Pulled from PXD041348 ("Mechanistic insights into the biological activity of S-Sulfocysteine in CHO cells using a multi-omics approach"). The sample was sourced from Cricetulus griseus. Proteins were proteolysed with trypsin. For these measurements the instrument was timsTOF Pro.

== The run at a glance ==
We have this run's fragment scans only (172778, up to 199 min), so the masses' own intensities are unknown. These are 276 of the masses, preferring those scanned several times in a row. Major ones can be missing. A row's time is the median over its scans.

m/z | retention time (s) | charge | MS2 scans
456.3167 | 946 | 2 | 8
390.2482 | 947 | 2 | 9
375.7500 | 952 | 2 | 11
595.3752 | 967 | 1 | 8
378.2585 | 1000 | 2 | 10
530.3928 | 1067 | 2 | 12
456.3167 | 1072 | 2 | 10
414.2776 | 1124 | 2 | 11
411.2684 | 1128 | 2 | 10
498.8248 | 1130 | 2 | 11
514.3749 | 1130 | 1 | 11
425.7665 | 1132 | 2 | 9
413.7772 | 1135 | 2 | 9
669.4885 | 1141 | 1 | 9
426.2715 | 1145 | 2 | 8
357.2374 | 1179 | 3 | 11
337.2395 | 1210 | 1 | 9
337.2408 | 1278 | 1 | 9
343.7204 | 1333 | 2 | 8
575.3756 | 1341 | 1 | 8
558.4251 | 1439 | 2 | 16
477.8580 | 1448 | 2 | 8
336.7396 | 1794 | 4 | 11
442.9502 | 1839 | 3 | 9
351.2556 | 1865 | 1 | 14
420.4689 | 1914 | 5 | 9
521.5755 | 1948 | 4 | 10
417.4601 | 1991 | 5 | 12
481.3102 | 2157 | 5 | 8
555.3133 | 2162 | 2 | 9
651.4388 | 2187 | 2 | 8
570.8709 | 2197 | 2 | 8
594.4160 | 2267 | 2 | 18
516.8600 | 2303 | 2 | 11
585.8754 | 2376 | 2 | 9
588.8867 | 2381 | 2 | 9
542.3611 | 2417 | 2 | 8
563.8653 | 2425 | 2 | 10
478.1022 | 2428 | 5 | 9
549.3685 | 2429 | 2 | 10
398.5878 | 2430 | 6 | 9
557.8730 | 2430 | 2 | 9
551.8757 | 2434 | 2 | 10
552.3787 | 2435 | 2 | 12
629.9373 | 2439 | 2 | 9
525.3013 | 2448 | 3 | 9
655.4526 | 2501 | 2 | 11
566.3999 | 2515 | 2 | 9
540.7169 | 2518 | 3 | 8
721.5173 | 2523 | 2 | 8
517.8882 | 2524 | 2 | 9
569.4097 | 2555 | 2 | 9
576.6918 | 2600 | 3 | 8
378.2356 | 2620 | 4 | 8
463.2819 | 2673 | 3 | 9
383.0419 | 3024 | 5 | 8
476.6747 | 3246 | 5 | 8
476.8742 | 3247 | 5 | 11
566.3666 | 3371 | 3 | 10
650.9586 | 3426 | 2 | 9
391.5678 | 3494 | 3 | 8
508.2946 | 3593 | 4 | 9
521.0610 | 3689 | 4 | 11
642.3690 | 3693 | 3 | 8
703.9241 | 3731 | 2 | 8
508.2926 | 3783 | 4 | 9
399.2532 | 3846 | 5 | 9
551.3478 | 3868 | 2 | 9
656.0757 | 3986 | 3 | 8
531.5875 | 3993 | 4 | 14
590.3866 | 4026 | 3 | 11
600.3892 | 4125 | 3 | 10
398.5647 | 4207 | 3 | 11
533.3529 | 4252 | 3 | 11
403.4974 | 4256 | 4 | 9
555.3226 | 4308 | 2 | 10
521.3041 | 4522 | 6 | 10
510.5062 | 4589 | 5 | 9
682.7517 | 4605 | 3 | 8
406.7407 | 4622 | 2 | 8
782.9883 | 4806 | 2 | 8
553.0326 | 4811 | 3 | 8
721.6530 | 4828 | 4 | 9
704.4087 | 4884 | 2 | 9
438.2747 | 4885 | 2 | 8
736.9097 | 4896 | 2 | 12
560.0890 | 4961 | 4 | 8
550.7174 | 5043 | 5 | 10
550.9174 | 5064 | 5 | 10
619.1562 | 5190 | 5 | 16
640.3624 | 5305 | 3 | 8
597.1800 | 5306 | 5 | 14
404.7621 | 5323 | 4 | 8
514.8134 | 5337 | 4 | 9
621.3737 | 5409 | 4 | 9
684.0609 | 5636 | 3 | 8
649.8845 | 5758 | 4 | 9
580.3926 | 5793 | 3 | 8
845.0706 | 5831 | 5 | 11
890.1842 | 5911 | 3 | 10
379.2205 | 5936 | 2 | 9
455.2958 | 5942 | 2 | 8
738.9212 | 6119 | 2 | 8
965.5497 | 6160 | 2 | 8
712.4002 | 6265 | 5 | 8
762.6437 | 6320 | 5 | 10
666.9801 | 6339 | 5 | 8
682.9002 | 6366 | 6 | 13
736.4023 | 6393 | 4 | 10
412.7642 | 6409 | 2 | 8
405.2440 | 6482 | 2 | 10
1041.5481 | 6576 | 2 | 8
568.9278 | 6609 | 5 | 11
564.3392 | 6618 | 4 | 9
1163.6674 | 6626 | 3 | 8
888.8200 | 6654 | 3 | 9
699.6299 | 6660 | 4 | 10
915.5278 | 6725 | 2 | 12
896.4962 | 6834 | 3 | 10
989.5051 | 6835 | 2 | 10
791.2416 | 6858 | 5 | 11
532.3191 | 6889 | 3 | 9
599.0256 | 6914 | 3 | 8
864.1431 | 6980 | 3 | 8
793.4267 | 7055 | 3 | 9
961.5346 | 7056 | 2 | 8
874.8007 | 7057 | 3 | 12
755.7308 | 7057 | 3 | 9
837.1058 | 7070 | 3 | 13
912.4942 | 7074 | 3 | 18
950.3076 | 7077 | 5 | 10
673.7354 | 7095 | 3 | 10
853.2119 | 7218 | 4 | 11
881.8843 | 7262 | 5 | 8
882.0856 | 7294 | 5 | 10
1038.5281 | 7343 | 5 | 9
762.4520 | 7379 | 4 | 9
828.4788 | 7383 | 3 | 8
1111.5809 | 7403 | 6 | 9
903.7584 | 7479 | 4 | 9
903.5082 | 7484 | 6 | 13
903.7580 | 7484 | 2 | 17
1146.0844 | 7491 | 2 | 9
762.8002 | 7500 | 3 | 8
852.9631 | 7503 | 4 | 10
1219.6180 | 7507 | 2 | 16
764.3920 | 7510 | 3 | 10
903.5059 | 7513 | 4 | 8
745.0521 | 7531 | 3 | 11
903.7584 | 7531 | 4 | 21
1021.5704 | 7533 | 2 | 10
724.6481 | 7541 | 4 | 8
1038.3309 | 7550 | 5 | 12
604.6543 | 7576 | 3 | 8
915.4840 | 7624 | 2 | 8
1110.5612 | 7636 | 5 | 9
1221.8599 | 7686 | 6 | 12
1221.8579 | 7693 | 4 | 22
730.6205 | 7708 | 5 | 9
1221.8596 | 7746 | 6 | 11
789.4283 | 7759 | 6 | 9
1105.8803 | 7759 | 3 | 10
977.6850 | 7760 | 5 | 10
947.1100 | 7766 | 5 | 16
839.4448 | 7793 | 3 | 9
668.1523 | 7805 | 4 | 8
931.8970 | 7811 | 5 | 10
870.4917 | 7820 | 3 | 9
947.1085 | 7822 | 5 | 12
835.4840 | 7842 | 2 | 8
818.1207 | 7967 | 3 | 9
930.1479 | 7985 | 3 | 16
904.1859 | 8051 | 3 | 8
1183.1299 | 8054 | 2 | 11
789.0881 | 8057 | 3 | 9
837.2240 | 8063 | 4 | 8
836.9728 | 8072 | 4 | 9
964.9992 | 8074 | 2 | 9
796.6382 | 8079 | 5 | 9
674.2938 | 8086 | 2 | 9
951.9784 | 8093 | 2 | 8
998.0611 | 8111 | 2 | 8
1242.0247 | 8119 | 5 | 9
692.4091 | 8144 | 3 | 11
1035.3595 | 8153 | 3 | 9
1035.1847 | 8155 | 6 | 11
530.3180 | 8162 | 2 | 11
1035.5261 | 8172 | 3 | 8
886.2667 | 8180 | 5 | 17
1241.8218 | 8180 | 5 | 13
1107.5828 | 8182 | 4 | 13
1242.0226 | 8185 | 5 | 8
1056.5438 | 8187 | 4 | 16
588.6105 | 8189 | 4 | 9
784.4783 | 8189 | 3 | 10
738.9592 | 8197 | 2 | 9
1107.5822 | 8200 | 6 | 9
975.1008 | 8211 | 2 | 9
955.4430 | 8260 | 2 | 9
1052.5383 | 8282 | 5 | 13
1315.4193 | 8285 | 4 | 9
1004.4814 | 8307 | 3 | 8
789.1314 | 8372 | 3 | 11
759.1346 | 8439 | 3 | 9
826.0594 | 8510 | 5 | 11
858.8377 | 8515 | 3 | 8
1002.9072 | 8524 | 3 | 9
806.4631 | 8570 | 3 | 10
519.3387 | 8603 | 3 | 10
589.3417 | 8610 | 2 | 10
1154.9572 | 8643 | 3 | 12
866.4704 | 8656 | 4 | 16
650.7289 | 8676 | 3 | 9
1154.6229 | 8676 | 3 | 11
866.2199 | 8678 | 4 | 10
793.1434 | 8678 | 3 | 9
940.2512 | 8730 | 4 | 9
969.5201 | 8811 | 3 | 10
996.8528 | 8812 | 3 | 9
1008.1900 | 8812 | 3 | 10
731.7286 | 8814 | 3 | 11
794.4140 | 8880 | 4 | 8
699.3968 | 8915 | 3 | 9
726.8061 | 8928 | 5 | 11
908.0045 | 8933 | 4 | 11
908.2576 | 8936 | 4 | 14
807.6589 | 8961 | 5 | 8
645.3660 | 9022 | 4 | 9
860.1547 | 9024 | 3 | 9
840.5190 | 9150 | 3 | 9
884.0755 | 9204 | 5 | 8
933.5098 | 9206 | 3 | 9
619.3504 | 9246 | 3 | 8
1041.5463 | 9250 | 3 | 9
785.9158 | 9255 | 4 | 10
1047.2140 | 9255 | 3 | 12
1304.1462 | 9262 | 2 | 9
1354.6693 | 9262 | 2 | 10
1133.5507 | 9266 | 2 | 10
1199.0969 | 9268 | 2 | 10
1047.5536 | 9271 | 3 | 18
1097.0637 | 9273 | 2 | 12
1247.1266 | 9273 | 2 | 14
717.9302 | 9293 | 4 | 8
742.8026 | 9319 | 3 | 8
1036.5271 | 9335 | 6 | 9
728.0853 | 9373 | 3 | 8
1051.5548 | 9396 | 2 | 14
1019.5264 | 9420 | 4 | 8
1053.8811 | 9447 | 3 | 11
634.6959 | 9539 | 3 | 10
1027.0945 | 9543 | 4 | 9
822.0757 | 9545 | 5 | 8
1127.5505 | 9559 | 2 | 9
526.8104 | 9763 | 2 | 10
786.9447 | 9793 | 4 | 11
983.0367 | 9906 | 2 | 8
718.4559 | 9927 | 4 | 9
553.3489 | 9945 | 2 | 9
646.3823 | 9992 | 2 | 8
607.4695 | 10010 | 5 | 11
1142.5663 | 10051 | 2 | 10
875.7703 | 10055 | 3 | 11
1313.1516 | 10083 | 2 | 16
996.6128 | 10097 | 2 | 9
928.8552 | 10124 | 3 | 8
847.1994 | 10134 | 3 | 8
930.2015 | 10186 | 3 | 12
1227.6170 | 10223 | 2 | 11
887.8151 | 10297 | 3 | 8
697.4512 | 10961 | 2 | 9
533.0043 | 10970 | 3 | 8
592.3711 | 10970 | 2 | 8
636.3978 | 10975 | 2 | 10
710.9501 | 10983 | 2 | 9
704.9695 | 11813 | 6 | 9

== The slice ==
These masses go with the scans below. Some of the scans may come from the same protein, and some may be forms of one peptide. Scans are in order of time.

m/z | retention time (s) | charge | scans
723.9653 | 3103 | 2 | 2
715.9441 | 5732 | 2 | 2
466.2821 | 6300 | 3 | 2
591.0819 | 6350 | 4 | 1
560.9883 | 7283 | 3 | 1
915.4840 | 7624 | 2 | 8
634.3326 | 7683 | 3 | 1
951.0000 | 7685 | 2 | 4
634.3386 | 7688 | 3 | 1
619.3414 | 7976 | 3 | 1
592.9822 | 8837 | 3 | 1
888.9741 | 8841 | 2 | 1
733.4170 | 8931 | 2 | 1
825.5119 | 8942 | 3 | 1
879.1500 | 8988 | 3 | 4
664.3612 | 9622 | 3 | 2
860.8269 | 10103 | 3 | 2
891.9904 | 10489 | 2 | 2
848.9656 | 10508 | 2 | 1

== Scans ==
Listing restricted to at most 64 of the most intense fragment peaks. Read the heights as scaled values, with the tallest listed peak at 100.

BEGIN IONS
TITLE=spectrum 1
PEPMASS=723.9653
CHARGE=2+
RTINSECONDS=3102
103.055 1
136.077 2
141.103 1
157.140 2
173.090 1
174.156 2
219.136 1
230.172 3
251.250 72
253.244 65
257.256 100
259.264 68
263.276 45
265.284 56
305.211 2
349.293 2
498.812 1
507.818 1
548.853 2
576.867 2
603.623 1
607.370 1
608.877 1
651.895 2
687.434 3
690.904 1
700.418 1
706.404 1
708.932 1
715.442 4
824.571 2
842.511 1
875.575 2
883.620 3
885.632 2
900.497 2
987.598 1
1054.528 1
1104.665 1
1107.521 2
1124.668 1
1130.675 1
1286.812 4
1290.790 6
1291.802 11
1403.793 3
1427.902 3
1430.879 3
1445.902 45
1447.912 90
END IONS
Sequence: unknown

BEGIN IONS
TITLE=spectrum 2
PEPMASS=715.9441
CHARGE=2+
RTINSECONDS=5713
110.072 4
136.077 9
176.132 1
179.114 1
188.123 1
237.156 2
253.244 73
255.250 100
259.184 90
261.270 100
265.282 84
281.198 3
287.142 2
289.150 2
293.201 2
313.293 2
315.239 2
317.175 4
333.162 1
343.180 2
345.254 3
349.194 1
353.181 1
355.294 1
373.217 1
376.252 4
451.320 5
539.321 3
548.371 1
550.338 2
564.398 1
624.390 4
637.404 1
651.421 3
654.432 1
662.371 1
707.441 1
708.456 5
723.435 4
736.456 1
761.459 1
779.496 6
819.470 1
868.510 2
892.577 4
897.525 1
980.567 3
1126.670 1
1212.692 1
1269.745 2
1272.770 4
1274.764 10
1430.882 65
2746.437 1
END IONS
Sequence: (+304.21)-AYLAGSIK(+304.21), 90%
Protein: Protein FAM45A-like protein (H671_3g8956, A0A061IBF8)
Ion assignments: y1 = 451.32; y2 = 564.40; y4 = 708.46; y5 = 779.50; y6 = 892.58; b1 = 376.25; b2 = 539.32; b4 = 723.44; b7 = 980.57; prec-NH3 2+ = 707.44; prec = 1430.88; immonium Y = 136.08

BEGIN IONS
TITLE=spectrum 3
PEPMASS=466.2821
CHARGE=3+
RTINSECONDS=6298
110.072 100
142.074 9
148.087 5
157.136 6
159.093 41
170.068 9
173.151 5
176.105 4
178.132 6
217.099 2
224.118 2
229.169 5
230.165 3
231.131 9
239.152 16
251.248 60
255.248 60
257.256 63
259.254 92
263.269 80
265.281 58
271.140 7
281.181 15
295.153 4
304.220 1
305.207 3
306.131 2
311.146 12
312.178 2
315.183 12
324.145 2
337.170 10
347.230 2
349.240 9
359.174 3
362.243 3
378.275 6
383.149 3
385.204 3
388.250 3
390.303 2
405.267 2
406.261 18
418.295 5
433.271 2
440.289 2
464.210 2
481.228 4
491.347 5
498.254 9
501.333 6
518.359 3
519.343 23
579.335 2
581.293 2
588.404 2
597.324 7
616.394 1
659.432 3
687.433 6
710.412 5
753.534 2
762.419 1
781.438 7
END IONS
Sequence: (+304.21)-TLPALVWHR, 99%
Protein: Protein FAM45A-like protein (H671_3g8956, A0A061IBF8)
Ion assignments: y2 = 312.18; y3 = 498.25; y4 = 597.32; y5 = 710.41; y6 = 781.44; b1 = 406.26; b2 = 519.34; b3 = 616.39; b4 = 687.43; y2-NH3 = 295.15; y3-NH3 = 481.23; b2-H2O = 501.33; a2 = 491.35; a3 = 588.40; immonium H = 110.07; immonium W = 159.09

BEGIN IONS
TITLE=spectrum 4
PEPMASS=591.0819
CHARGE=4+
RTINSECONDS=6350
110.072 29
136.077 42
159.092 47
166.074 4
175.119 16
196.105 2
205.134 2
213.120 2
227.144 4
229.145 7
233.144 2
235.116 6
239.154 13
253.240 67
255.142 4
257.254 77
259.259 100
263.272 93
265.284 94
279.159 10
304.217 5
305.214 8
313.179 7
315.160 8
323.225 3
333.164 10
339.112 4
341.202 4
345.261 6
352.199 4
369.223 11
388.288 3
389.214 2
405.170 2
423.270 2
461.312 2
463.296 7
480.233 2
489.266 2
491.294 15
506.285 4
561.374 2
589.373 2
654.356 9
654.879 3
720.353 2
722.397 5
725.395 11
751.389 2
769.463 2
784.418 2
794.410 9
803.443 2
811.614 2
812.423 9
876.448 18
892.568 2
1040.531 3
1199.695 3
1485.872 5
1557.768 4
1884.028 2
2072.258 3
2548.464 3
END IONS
Sequence: (+304.21)-WYASLQK(+304.21)PSWHPPR, 99%
Protein: Translocator protein (Tspo, G3HXT9)
Ion assignments: y1 = 175.12; y3 = 369.22; y4 = 506.29; y7 = 876.45; y8 2+ = 654.88; b1 = 491.29; b2 = 654.36; b3 = 725.40; b4 = 812.42; b7 = 1485.87; y2-NH3 = 255.14; y3-NH3 = 352.20; b4-H2O = 794.41; a1 = 463.30; immonium H = 110.07; immonium Y = 136.08; immonium W = 159.09; whole tag = 305.21

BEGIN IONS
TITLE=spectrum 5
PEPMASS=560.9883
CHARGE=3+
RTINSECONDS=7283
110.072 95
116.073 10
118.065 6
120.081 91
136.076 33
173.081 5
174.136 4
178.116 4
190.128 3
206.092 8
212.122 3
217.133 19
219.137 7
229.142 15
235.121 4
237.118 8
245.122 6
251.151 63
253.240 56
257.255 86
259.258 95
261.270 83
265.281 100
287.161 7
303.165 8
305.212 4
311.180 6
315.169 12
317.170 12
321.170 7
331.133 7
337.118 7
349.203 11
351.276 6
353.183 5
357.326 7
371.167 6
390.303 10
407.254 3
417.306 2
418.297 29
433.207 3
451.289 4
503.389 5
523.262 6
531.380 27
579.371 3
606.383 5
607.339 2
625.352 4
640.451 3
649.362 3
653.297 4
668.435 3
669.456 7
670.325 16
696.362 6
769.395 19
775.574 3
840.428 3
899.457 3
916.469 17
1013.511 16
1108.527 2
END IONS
Sequence: (+304.21)-LLHPFVFGQYR, 99%
Protein: Protein FAM45A-like protein (H671_3g8956, A0A061IBF8)
Ion assignments: y4 = 523.26; y5 = 670.33; y6 = 769.40; y7 = 916.47; y8 = 1013.51; b1 = 418.30; b2 = 531.38; b3 = 668.44; y5-NH3 = 653.30; y7-NH3 = 899.46; a1 = 390.30; a2 = 503.39; a3 = 640.45; immonium H = 110.07; immonium F = 120.08; immonium Y = 136.08; whole tag = 305.21

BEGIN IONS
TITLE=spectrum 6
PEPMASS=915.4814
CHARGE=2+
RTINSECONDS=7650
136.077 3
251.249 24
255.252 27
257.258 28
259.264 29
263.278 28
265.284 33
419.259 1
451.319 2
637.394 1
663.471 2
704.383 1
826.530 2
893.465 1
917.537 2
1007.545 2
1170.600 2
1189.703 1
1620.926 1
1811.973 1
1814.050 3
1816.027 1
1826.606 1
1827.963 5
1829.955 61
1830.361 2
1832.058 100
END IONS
Sequence: (+304.21)-MGYGSYMVWK(+304.21), 55%
Protein: Translocator protein (Tspo, G3HXT9), if the peptide is right
Ion assignments: y1 = 451.32; y2 = 637.39; prec = 1829.96; immonium Y = 136.08

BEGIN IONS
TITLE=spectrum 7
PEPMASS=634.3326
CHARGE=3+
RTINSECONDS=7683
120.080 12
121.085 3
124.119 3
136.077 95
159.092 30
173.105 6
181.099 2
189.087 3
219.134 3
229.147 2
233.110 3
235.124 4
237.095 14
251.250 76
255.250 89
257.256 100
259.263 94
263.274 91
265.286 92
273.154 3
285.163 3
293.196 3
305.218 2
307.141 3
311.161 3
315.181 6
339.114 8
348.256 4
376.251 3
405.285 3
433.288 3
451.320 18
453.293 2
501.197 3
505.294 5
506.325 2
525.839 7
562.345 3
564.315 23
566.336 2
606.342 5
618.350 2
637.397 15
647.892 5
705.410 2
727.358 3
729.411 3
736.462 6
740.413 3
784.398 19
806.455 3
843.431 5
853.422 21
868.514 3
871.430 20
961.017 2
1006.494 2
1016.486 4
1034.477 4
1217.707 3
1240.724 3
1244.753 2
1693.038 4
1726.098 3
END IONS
Sequence: (+304.21)-AMGYGSYMVWK(+304.21), 99%
Protein: Translocator protein (Tspo, G3HXT9)
Ion assignments: y1 = 451.32; y2 = 637.40; y3 = 736.46; b1 = 376.25; b3 = 564.32; b5 = 784.40; b6 = 871.43; b6-H2O = 853.42; b7-H2O = 1016.49; a1 = 348.26; a6 = 843.43; immonium Y = 136.08; immonium W = 159.09

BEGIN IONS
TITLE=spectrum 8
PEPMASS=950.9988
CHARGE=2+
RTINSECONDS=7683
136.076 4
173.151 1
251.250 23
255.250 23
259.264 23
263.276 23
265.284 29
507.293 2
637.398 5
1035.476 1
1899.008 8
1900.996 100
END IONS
Sequence: (+304.21)-AMGYGSYMVWK(+304.21), 60%
Protein: Translocator protein (Tspo, G3HXT9), if the peptide is right
Ion assignments: y2 = 637.40; b2 = 507.29; prec = 1901.00; immonium Y = 136.08

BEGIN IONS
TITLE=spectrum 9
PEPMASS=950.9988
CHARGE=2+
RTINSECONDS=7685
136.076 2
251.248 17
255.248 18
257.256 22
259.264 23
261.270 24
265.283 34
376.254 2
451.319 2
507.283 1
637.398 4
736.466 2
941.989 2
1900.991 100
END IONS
The same neutral mass as scan 7, in a different charge state and at about the same time. Shared peaks include scan 7's b1, y1, y2 and y3.
Sequence: (+304.21)-AMGYGSYMVWK(+304.21), 90%
Protein: Translocator protein (Tspo, G3HXT9)
Ion assignments: y1 = 451.32; y2 = 637.40; y3 = 736.47; b1 = 376.25; prec-H2O 2+ = 941.99; prec = 1900.99; immonium Y = 136.08

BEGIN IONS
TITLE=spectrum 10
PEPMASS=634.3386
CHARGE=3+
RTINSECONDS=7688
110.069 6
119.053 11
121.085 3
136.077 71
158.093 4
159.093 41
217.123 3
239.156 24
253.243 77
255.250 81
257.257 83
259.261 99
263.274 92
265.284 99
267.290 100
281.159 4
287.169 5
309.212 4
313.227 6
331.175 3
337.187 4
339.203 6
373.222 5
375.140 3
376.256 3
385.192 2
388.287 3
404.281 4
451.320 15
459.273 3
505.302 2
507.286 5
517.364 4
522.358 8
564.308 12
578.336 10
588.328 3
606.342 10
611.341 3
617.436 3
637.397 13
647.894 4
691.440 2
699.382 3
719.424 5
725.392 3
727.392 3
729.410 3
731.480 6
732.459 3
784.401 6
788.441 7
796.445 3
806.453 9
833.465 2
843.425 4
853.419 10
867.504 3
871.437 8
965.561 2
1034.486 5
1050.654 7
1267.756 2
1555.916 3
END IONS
Same neutral mass as scan 9, in a different charge state and at about the same time. Recurring here: scan 9's b1, y1 and y2.
Sequence: (+304.21)-AMGYGSYMVWK(+304.21), 85%
Protein: Translocator protein (Tspo, G3HXT9)
Ion assignments: y1 = 451.32; y2 = 637.40; y4 = 867.50; b1 = 376.26; b2 = 507.29; b3 = 564.31; b5 = 784.40; b6 = 871.44; b7 = 1034.49; b6-H2O = 853.42; immonium Y = 136.08; immonium W = 159.09

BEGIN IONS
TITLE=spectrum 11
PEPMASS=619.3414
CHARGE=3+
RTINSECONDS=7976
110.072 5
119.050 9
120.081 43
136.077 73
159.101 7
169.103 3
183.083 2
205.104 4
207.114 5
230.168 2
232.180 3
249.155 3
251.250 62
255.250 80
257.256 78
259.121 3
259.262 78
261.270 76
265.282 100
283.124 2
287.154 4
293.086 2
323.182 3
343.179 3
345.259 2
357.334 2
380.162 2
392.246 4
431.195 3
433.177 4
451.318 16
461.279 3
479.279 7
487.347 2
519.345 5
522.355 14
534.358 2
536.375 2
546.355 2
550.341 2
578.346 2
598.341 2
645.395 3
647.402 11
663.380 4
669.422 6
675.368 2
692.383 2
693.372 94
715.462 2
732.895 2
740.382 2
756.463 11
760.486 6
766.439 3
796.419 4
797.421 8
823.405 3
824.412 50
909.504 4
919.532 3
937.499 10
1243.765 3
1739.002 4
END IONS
Sequence: (+304.21)-SSVDMLYSFAK(+304.21), 99%
Protein: Heparanase (H671_1g3208, A0A061ILY5)
Ion assignments: y1 = 451.32; y2 = 522.36; y3 = 669.42; y4 = 756.46; y5 = 919.53; y10 2+ = 732.90; b1 = 392.25; b2 = 479.28; b3 = 578.35; b4 = 693.37; b5 = 824.41; b6 = 937.50; b4-H2O = 675.37; a5 = 796.42; a6 = 909.50; internal SVDM = 433.18; immonium F = 120.08; immonium Y = 136.08

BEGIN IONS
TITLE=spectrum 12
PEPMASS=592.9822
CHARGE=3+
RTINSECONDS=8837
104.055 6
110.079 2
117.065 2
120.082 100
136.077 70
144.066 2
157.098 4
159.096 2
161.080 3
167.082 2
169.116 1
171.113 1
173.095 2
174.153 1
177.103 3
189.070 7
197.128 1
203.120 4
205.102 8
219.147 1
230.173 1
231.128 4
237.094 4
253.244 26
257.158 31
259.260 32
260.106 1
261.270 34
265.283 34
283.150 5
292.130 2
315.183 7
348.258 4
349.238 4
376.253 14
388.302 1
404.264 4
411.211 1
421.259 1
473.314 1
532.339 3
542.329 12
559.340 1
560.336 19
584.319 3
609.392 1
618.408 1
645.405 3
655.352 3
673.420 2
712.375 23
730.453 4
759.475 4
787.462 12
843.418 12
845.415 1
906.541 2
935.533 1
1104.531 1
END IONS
Sequence: (+304.21)-APSLGGFMGAYFVR, 99%
Protein: Translocator protein (Tspo, G3HXT9)
Ion assignments: y3 = 421.26; y4 = 584.32; y5 = 655.35; y6 = 712.38; y7 = 843.42; y10 = 1104.53; b1 = 376.25; b3 = 560.34; b4 = 673.42; b6 = 787.46; y2-NH3 = 257.16; b3-H2O = 542.33; a1 = 348.26; a3 = 532.34; internal LG = 171.11; internal MG = 189.07; internal MGA = 260.11; internal GAY = 292.13; immonium M = 104.06; immonium F = 120.08; immonium Y = 136.08

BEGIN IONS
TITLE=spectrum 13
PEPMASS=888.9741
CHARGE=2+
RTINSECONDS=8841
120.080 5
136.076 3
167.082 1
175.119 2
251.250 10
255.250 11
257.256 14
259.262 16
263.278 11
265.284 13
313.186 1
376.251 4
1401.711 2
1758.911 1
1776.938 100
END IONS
Sequence: (+304.21)-APSLGGFMGAYFVR, 60%
Protein: Translocator protein (Tspo, G3HXT9), if the peptide is right
Ion assignments: y1 = 175.12; y13 = 1401.71; b1 = 376.25; prec = 1776.94; immonium F = 120.08; immonium Y = 136.08

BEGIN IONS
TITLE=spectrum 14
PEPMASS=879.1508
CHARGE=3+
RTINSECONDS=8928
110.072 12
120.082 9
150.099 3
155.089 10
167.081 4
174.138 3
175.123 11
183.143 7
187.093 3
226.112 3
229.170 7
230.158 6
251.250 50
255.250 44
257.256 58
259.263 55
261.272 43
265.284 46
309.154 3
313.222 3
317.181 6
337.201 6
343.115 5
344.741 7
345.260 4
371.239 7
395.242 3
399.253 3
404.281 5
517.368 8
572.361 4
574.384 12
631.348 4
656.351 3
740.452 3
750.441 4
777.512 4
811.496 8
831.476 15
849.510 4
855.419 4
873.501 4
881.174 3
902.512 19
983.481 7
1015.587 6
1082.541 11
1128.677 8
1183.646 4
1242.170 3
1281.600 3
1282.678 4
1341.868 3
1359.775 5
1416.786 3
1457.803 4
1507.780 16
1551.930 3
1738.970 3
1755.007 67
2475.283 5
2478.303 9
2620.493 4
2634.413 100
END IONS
Sequence: (+304.21)-VLGPC(+57.02)ALLPQTVVQWNVGSHR, 99%
Protein: NADH dehydrogenase [ubiquinone] 1 alpha subcomplex assembly factor 3 (Ndufaf3, G3IB74)
Ion assignments: y7 = 855.42; y8 = 983.48; y9 = 1082.54; y11 = 1282.68; y13 = 1507.78; b1 = 404.28; b2 = 517.37; b3 = 574.38; b5 = 831.48; b6 = 902.51; b7 = 1015.59; b8 = 1128.68; immonium H = 110.07

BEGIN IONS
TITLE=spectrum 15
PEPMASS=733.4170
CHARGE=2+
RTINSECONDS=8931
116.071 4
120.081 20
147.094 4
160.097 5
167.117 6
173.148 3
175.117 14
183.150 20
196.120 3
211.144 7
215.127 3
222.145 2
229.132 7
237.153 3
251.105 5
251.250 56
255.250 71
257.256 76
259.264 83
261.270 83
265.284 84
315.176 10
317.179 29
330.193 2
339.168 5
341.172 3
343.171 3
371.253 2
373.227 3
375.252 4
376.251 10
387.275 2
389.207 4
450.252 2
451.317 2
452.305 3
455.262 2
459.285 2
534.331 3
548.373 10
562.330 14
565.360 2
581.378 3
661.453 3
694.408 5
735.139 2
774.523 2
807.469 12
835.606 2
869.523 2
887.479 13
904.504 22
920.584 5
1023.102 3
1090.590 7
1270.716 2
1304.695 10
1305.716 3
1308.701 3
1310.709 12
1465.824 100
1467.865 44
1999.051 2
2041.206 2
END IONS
Sequence: (+304.21)-AWPPIFFGAR, 70%
Protein: Translocator protein (Tspo, G3HXT9), if the peptide is right
Ion assignments: y1 = 175.12; y4 = 450.25; y8 = 904.50; y9 = 1090.59; b1 = 376.25; b2 = 562.33; b5 = 869.52; y2-NH3 = 229.13; y8-NH3 = 887.48; a2 = 534.33; prec = 1465.82; immonium F = 120.08

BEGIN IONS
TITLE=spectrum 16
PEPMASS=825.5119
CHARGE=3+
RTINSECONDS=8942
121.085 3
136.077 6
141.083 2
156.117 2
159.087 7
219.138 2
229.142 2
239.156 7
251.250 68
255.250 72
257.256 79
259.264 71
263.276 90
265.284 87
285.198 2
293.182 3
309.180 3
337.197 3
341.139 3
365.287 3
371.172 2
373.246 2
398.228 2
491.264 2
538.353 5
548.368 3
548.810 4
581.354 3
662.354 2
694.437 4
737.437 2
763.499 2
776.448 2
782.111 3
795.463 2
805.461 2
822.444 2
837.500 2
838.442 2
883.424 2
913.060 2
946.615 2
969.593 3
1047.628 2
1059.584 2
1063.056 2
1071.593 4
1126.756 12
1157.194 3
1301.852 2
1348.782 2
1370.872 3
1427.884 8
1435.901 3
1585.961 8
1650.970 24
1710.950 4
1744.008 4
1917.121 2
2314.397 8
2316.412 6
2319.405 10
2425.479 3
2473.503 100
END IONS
Sequence: (+304.21)-YLLK(+304.21)PFGPEGLLSK(+304.21), 90%
Protein: Heparanase (H671_1g3208, A0A061ILY5)
Ion assignments: y2 = 538.35; y7 = 1047.63; y10 = 1348.78; b2 = 581.35; b3 = 694.44; b4 = 1126.76; b6 = 1370.87; b7 = 1427.88; immonium Y = 136.08

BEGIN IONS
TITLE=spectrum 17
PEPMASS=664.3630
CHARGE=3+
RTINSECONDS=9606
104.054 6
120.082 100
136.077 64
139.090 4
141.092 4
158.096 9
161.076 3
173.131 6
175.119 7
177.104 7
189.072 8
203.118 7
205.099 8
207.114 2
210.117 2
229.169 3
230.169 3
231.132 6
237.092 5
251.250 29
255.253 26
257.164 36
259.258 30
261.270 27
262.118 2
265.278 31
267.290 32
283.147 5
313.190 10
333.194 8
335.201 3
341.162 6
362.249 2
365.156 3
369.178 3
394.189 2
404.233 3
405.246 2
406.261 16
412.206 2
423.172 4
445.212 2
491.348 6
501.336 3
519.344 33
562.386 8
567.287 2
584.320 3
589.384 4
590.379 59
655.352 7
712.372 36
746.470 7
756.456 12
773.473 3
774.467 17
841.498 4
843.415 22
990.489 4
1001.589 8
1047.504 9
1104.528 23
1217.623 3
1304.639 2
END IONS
Compared with scan 12, the neutral mass is about 214.14 Da heavier. Recurring here: that scan's y4, y5, y6, y7 and y10. Shifted by that mass: scan 12's b3 to 774.47 (b5 here), b6 to 1001.59 (b8 here).
Sequence: (+304.21)-TLAPSLGGFMGAYFVR, 99%
Protein: Translocator protein (Tspo, G3HXT9)
Ion assignments: y1 = 175.12; y4 = 584.32; y5 = 655.35; y6 = 712.37; y7 = 843.42; y8 = 990.49; y9 = 1047.50; y10 = 1104.53; y11 = 1217.62; y12 = 1304.64; b1 = 406.26; b2 = 519.34; b3 = 590.38; b5 = 774.47; b8 = 1001.59; y2-NH3 = 257.16; y3-NH3 = 404.23; y4-NH3 = 567.29; b2-H2O = 501.34; b5-H2O = 756.46; a2 = 491.35; a3 = 562.39; a5 = 746.47; internal GGF = 262.12; immonium M = 104.05; immonium F = 120.08; immonium Y = 136.08

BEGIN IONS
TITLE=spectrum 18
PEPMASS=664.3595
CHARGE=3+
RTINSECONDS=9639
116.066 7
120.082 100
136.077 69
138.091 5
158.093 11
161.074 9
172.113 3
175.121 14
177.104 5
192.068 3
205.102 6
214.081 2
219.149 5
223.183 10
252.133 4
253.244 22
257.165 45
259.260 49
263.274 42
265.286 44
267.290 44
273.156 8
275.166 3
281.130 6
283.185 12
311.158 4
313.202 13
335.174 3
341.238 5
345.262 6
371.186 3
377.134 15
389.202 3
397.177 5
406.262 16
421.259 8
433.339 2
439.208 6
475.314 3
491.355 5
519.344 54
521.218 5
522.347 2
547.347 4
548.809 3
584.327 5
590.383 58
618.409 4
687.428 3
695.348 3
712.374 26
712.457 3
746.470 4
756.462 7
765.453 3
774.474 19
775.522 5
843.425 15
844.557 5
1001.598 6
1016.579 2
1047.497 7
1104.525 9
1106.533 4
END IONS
The same precursor as scan 17. Shared peaks include scan 17's b5, b8, y1, y4, y6, y7, y9 and y10.
Sequence: (+304.21)-TLAPSLGGFMGAYFVR, 99%
Protein: Translocator protein (Tspo, G3HXT9)
Ion assignments: y1 = 175.12; y3 = 421.26; y4 = 584.33; y6 = 712.37; y7 = 843.43; y9 = 1047.50; y10 = 1104.53; b1 = 406.26; b2 = 519.34; b3 = 590.38; b4 = 687.43; b5 = 774.47; b8 = 1001.60; y1-NH3 = 158.09; y2-NH3 = 257.17; y6-NH3 = 695.35; b5-H2O = 756.46; a2 = 491.36; a5 = 746.47; immonium F = 120.08; immonium Y = 136.08

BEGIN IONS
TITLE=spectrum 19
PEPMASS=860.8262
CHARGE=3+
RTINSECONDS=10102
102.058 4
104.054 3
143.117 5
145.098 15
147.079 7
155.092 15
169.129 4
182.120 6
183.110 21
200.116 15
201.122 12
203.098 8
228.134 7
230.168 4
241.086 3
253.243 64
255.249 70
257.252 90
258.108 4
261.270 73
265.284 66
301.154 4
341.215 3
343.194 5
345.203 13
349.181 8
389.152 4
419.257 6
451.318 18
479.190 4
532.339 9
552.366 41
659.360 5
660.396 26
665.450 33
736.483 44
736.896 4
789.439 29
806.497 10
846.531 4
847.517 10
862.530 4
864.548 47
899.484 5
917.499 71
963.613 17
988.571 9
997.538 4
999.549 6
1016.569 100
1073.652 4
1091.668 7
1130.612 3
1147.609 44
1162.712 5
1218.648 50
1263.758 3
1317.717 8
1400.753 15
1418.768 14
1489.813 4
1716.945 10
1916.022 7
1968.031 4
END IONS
Sequence: (+304.21)-NLQEQVMAVTAQVQALTK(+304.21), 99%
Protein: Neuroguidin (Ngdn, G3HDG3)
Ion assignments: y1 = 451.32; y2 = 552.37; y3 = 665.45; y4 = 736.48; y5 = 864.55; y6 = 963.61; y7 = 1091.67; y8 = 1162.71; y9 = 1263.76; b1 = 419.26; b2 = 532.34; b3 = 660.40; b4 = 789.44; b5 = 917.50; b6 = 1016.57; b7 = 1147.61; b8 = 1218.65; b9 = 1317.72; b10 = 1418.77; b11 = 1489.81; b13 = 1716.95; b15 = 1916.02; y5-H2O = 846.53; y5-NH3 = 847.52; y7-H2O = 1073.65; b5-H2O = 899.48; b6-NH3 = 999.55; b10-H2O = 1400.75; a6 = 988.57; internal VT = 201.12; internal QV = 228.13; internal QE = 258.11; immonium M = 104.05

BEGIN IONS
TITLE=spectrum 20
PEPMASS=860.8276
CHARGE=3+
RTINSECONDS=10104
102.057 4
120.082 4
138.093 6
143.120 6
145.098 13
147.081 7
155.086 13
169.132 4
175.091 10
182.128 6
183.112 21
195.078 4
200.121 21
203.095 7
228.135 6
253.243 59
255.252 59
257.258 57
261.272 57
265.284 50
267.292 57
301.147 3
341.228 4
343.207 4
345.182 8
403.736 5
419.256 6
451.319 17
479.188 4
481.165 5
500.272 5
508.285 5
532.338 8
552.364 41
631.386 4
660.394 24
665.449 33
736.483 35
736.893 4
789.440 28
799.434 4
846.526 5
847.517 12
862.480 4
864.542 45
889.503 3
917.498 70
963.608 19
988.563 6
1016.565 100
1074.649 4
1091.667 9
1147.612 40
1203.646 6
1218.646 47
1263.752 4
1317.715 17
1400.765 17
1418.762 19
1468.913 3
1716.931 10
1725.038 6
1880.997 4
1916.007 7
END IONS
Same precursor as scan 19 and at about the same time. The peaks in common include that scan's y1, y2, y3, y4, y5, y6, y7 and y9.
Sequence: (+304.21)-NLQEQVMAVTAQVQALTK(+304.21), 99%
Protein: Neuroguidin (Ngdn, G3HDG3)
Ion assignments: y1 = 451.32; y2 = 552.36; y3 = 665.45; y4 = 736.48; y5 = 864.54; y6 = 963.61; y7 = 1091.67; y9 = 1263.75; b1 = 419.26; b2 = 532.34; b3 = 660.39; b4 = 789.44; b5 = 917.50; b6 = 1016.57; b7 = 1147.61; b8 = 1218.65; b9 = 1317.72; b10 = 1418.76; b13 = 1716.93; b15 = 1916.01; y5-H2O = 846.53; y5-NH3 = 847.52; y7-NH3 = 1074.65; b10-H2O = 1400.77; a5 = 889.50; internal QV = 228.14; internal TAQ = 301.15

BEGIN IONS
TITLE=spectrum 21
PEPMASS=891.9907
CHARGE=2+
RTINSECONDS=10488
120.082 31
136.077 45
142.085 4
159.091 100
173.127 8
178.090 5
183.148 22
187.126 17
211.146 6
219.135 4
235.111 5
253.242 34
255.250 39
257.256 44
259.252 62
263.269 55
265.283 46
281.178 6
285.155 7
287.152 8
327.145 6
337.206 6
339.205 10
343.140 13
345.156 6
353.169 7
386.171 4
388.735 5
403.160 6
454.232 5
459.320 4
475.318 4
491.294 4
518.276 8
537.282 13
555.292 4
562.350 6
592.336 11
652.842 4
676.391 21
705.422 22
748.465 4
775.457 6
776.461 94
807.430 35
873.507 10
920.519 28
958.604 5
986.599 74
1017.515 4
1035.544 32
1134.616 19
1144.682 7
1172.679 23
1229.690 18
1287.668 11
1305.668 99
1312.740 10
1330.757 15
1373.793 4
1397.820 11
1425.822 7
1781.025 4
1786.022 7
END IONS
Sequence: (+304.21)-WTLAPIWGTLYSA, 99%
Protein: Translocator protein (Tspo, G3HXT9)
Ion assignments: b1 = 491.29; b2 = 592.34; b3 = 705.42; b4 = 776.46; b5 = 873.51; b6 = 986.60; b7 = 1172.68; b8 = 1229.69; b9 = 1330.76; b9-H2O = 1312.74; b10-H2O = 1425.82; a4 = 748.47; a6 = 958.60; a7 = 1144.68; internal WGT-H2O = 327.15; internal WGT = 345.16; internal PIWGT = 555.29; immonium Y = 136.08; immonium W = 159.09

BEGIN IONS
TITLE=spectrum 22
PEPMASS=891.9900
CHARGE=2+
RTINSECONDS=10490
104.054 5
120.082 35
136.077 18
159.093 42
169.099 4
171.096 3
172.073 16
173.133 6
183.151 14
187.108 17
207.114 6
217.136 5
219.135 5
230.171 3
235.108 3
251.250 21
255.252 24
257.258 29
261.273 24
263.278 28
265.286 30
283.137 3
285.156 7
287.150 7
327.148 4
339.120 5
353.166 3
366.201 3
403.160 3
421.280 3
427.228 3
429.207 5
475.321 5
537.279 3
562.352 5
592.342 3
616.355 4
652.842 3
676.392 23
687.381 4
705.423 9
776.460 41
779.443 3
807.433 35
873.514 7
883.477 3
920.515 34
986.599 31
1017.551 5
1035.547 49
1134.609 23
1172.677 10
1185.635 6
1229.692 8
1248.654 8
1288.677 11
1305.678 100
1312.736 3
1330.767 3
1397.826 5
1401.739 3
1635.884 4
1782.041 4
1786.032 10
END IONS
Same precursor as scan 21 and at about the same time. Shared peaks include that scan's b2, b3, b4, b5, b6, b7 and b8.
Sequence: (+304.21)-WTLAPIWGTLYSA, 99%
Protein: Translocator protein (Tspo, G3HXT9)
Ion assignments: b2 = 592.34; b3 = 705.42; b4 = 776.46; b5 = 873.51; b6 = 986.60; b7 = 1172.68; b8 = 1229.69; b9-H2O = 1312.74; prec-NH3 2+ = 883.48; immonium Y = 136.08; immonium W = 159.09

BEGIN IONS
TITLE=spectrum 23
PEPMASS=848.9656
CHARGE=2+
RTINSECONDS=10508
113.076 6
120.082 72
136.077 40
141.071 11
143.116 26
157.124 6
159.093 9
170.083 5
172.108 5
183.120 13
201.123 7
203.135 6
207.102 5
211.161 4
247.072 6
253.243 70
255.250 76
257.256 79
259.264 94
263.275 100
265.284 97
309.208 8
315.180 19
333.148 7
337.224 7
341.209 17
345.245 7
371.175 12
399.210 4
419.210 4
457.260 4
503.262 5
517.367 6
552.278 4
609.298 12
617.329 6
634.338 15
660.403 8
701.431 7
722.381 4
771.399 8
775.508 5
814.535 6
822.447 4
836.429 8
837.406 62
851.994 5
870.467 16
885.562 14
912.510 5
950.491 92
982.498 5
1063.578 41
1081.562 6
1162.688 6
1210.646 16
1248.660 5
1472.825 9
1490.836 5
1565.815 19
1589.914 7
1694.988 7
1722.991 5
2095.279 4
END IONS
Sequence: (+304.21)-C(+57.02)SGLDLIFGLNAL, 99%
Protein: Heparanase (H671_1g3208, A0A061ILY5)
Ion assignments: y2 = 203.14; b2 = 552.28; b3 = 609.30; b4 = 722.38; b5 = 837.41; b6 = 950.49; b7 = 1063.58; b8 = 1210.65; b12 = 1565.82; y6-NH3 = 617.33; immonium F = 120.08

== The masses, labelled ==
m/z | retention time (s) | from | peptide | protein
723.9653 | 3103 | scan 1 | unlabelled | -
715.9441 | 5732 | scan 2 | (+304.21)-AYLAGSIK(+304.21) | Protein FAM45A-like protein (A0A061IBF8)
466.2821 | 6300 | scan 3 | (+304.21)-TLPALVWHR | Protein FAM45A-like protein (A0A061IBF8)
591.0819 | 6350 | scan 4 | (+304.21)-WYASLQK(+304.21)PSWHPPR | Tspo
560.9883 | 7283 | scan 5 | (+304.21)-LLHPFVFGQYR | Protein FAM45A-like protein (A0A061IBF8)
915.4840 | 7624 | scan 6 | (+304.21)-MGYGSYMVWK(+304.21) (uncertain) | Tspo, if the peptide is right
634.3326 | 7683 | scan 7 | (+304.21)-AMGYGSYMVWK(+304.21) | Tspo
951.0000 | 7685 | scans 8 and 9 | (+304.21)-AMGYGSYMVWK(+304.21) | Tspo
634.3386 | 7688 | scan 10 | (+304.21)-AMGYGSYMVWK(+304.21) | Tspo
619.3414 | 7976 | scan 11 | (+304.21)-SSVDMLYSFAK(+304.21) | Heparanase (A0A061ILY5)
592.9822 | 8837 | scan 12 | (+304.21)-APSLGGFMGAYFVR | Tspo
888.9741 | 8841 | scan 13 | (+304.21)-APSLGGFMGAYFVR (uncertain) | Tspo, if the peptide is right
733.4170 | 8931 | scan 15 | (+304.21)-AWPPIFFGAR (uncertain) | Tspo, if the peptide is right
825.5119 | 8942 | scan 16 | (+304.21)-YLLK(+304.21)PFGPEGLLSK(+304.21) | Heparanase (A0A061ILY5)
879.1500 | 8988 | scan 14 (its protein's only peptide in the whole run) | (+304.21)-VLGPC(+57.02)ALLPQTVVQWNVGSHR | Ndufaf3 (rests on one peptide)
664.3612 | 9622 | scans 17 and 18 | (+304.21)-TLAPSLGGFMGAYFVR | Tspo
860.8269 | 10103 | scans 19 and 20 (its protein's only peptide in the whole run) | (+304.21)-NLQEQVMAVTAQVQALTK(+304.21) | Ngdn (rests on one peptide)
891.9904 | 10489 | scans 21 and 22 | (+304.21)-WTLAPIWGTLYSA | Tspo
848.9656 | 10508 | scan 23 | (+304.21)-C(+57.02)SGLDLIFGLNAL | Heparanase (A0A061ILY5)

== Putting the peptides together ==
- Scans 2, 3 and 5: 3 peptides of Protein FAM45A-like protein (H671_3g8956, A0A061IBF8). These scans cover residues 90-100, 188-195 and 234-242 of its 392 residues.
- Scans 4, 7, 9, 10, 12, 17, 18, 21 and 22: 5 peptides of Translocator protein (Tspo, G3HXT9). These scans cover residues 12-27 and 33-69 of its 169 residues. Scans 6, 8, 13 and 15 may belong here too.
- Scans 11, 16 and 23: 3 peptides of Heparanase (H671_1g3208, A0A061ILY5). These scans cover residues 204-227 and 514-527 of its 579 residues.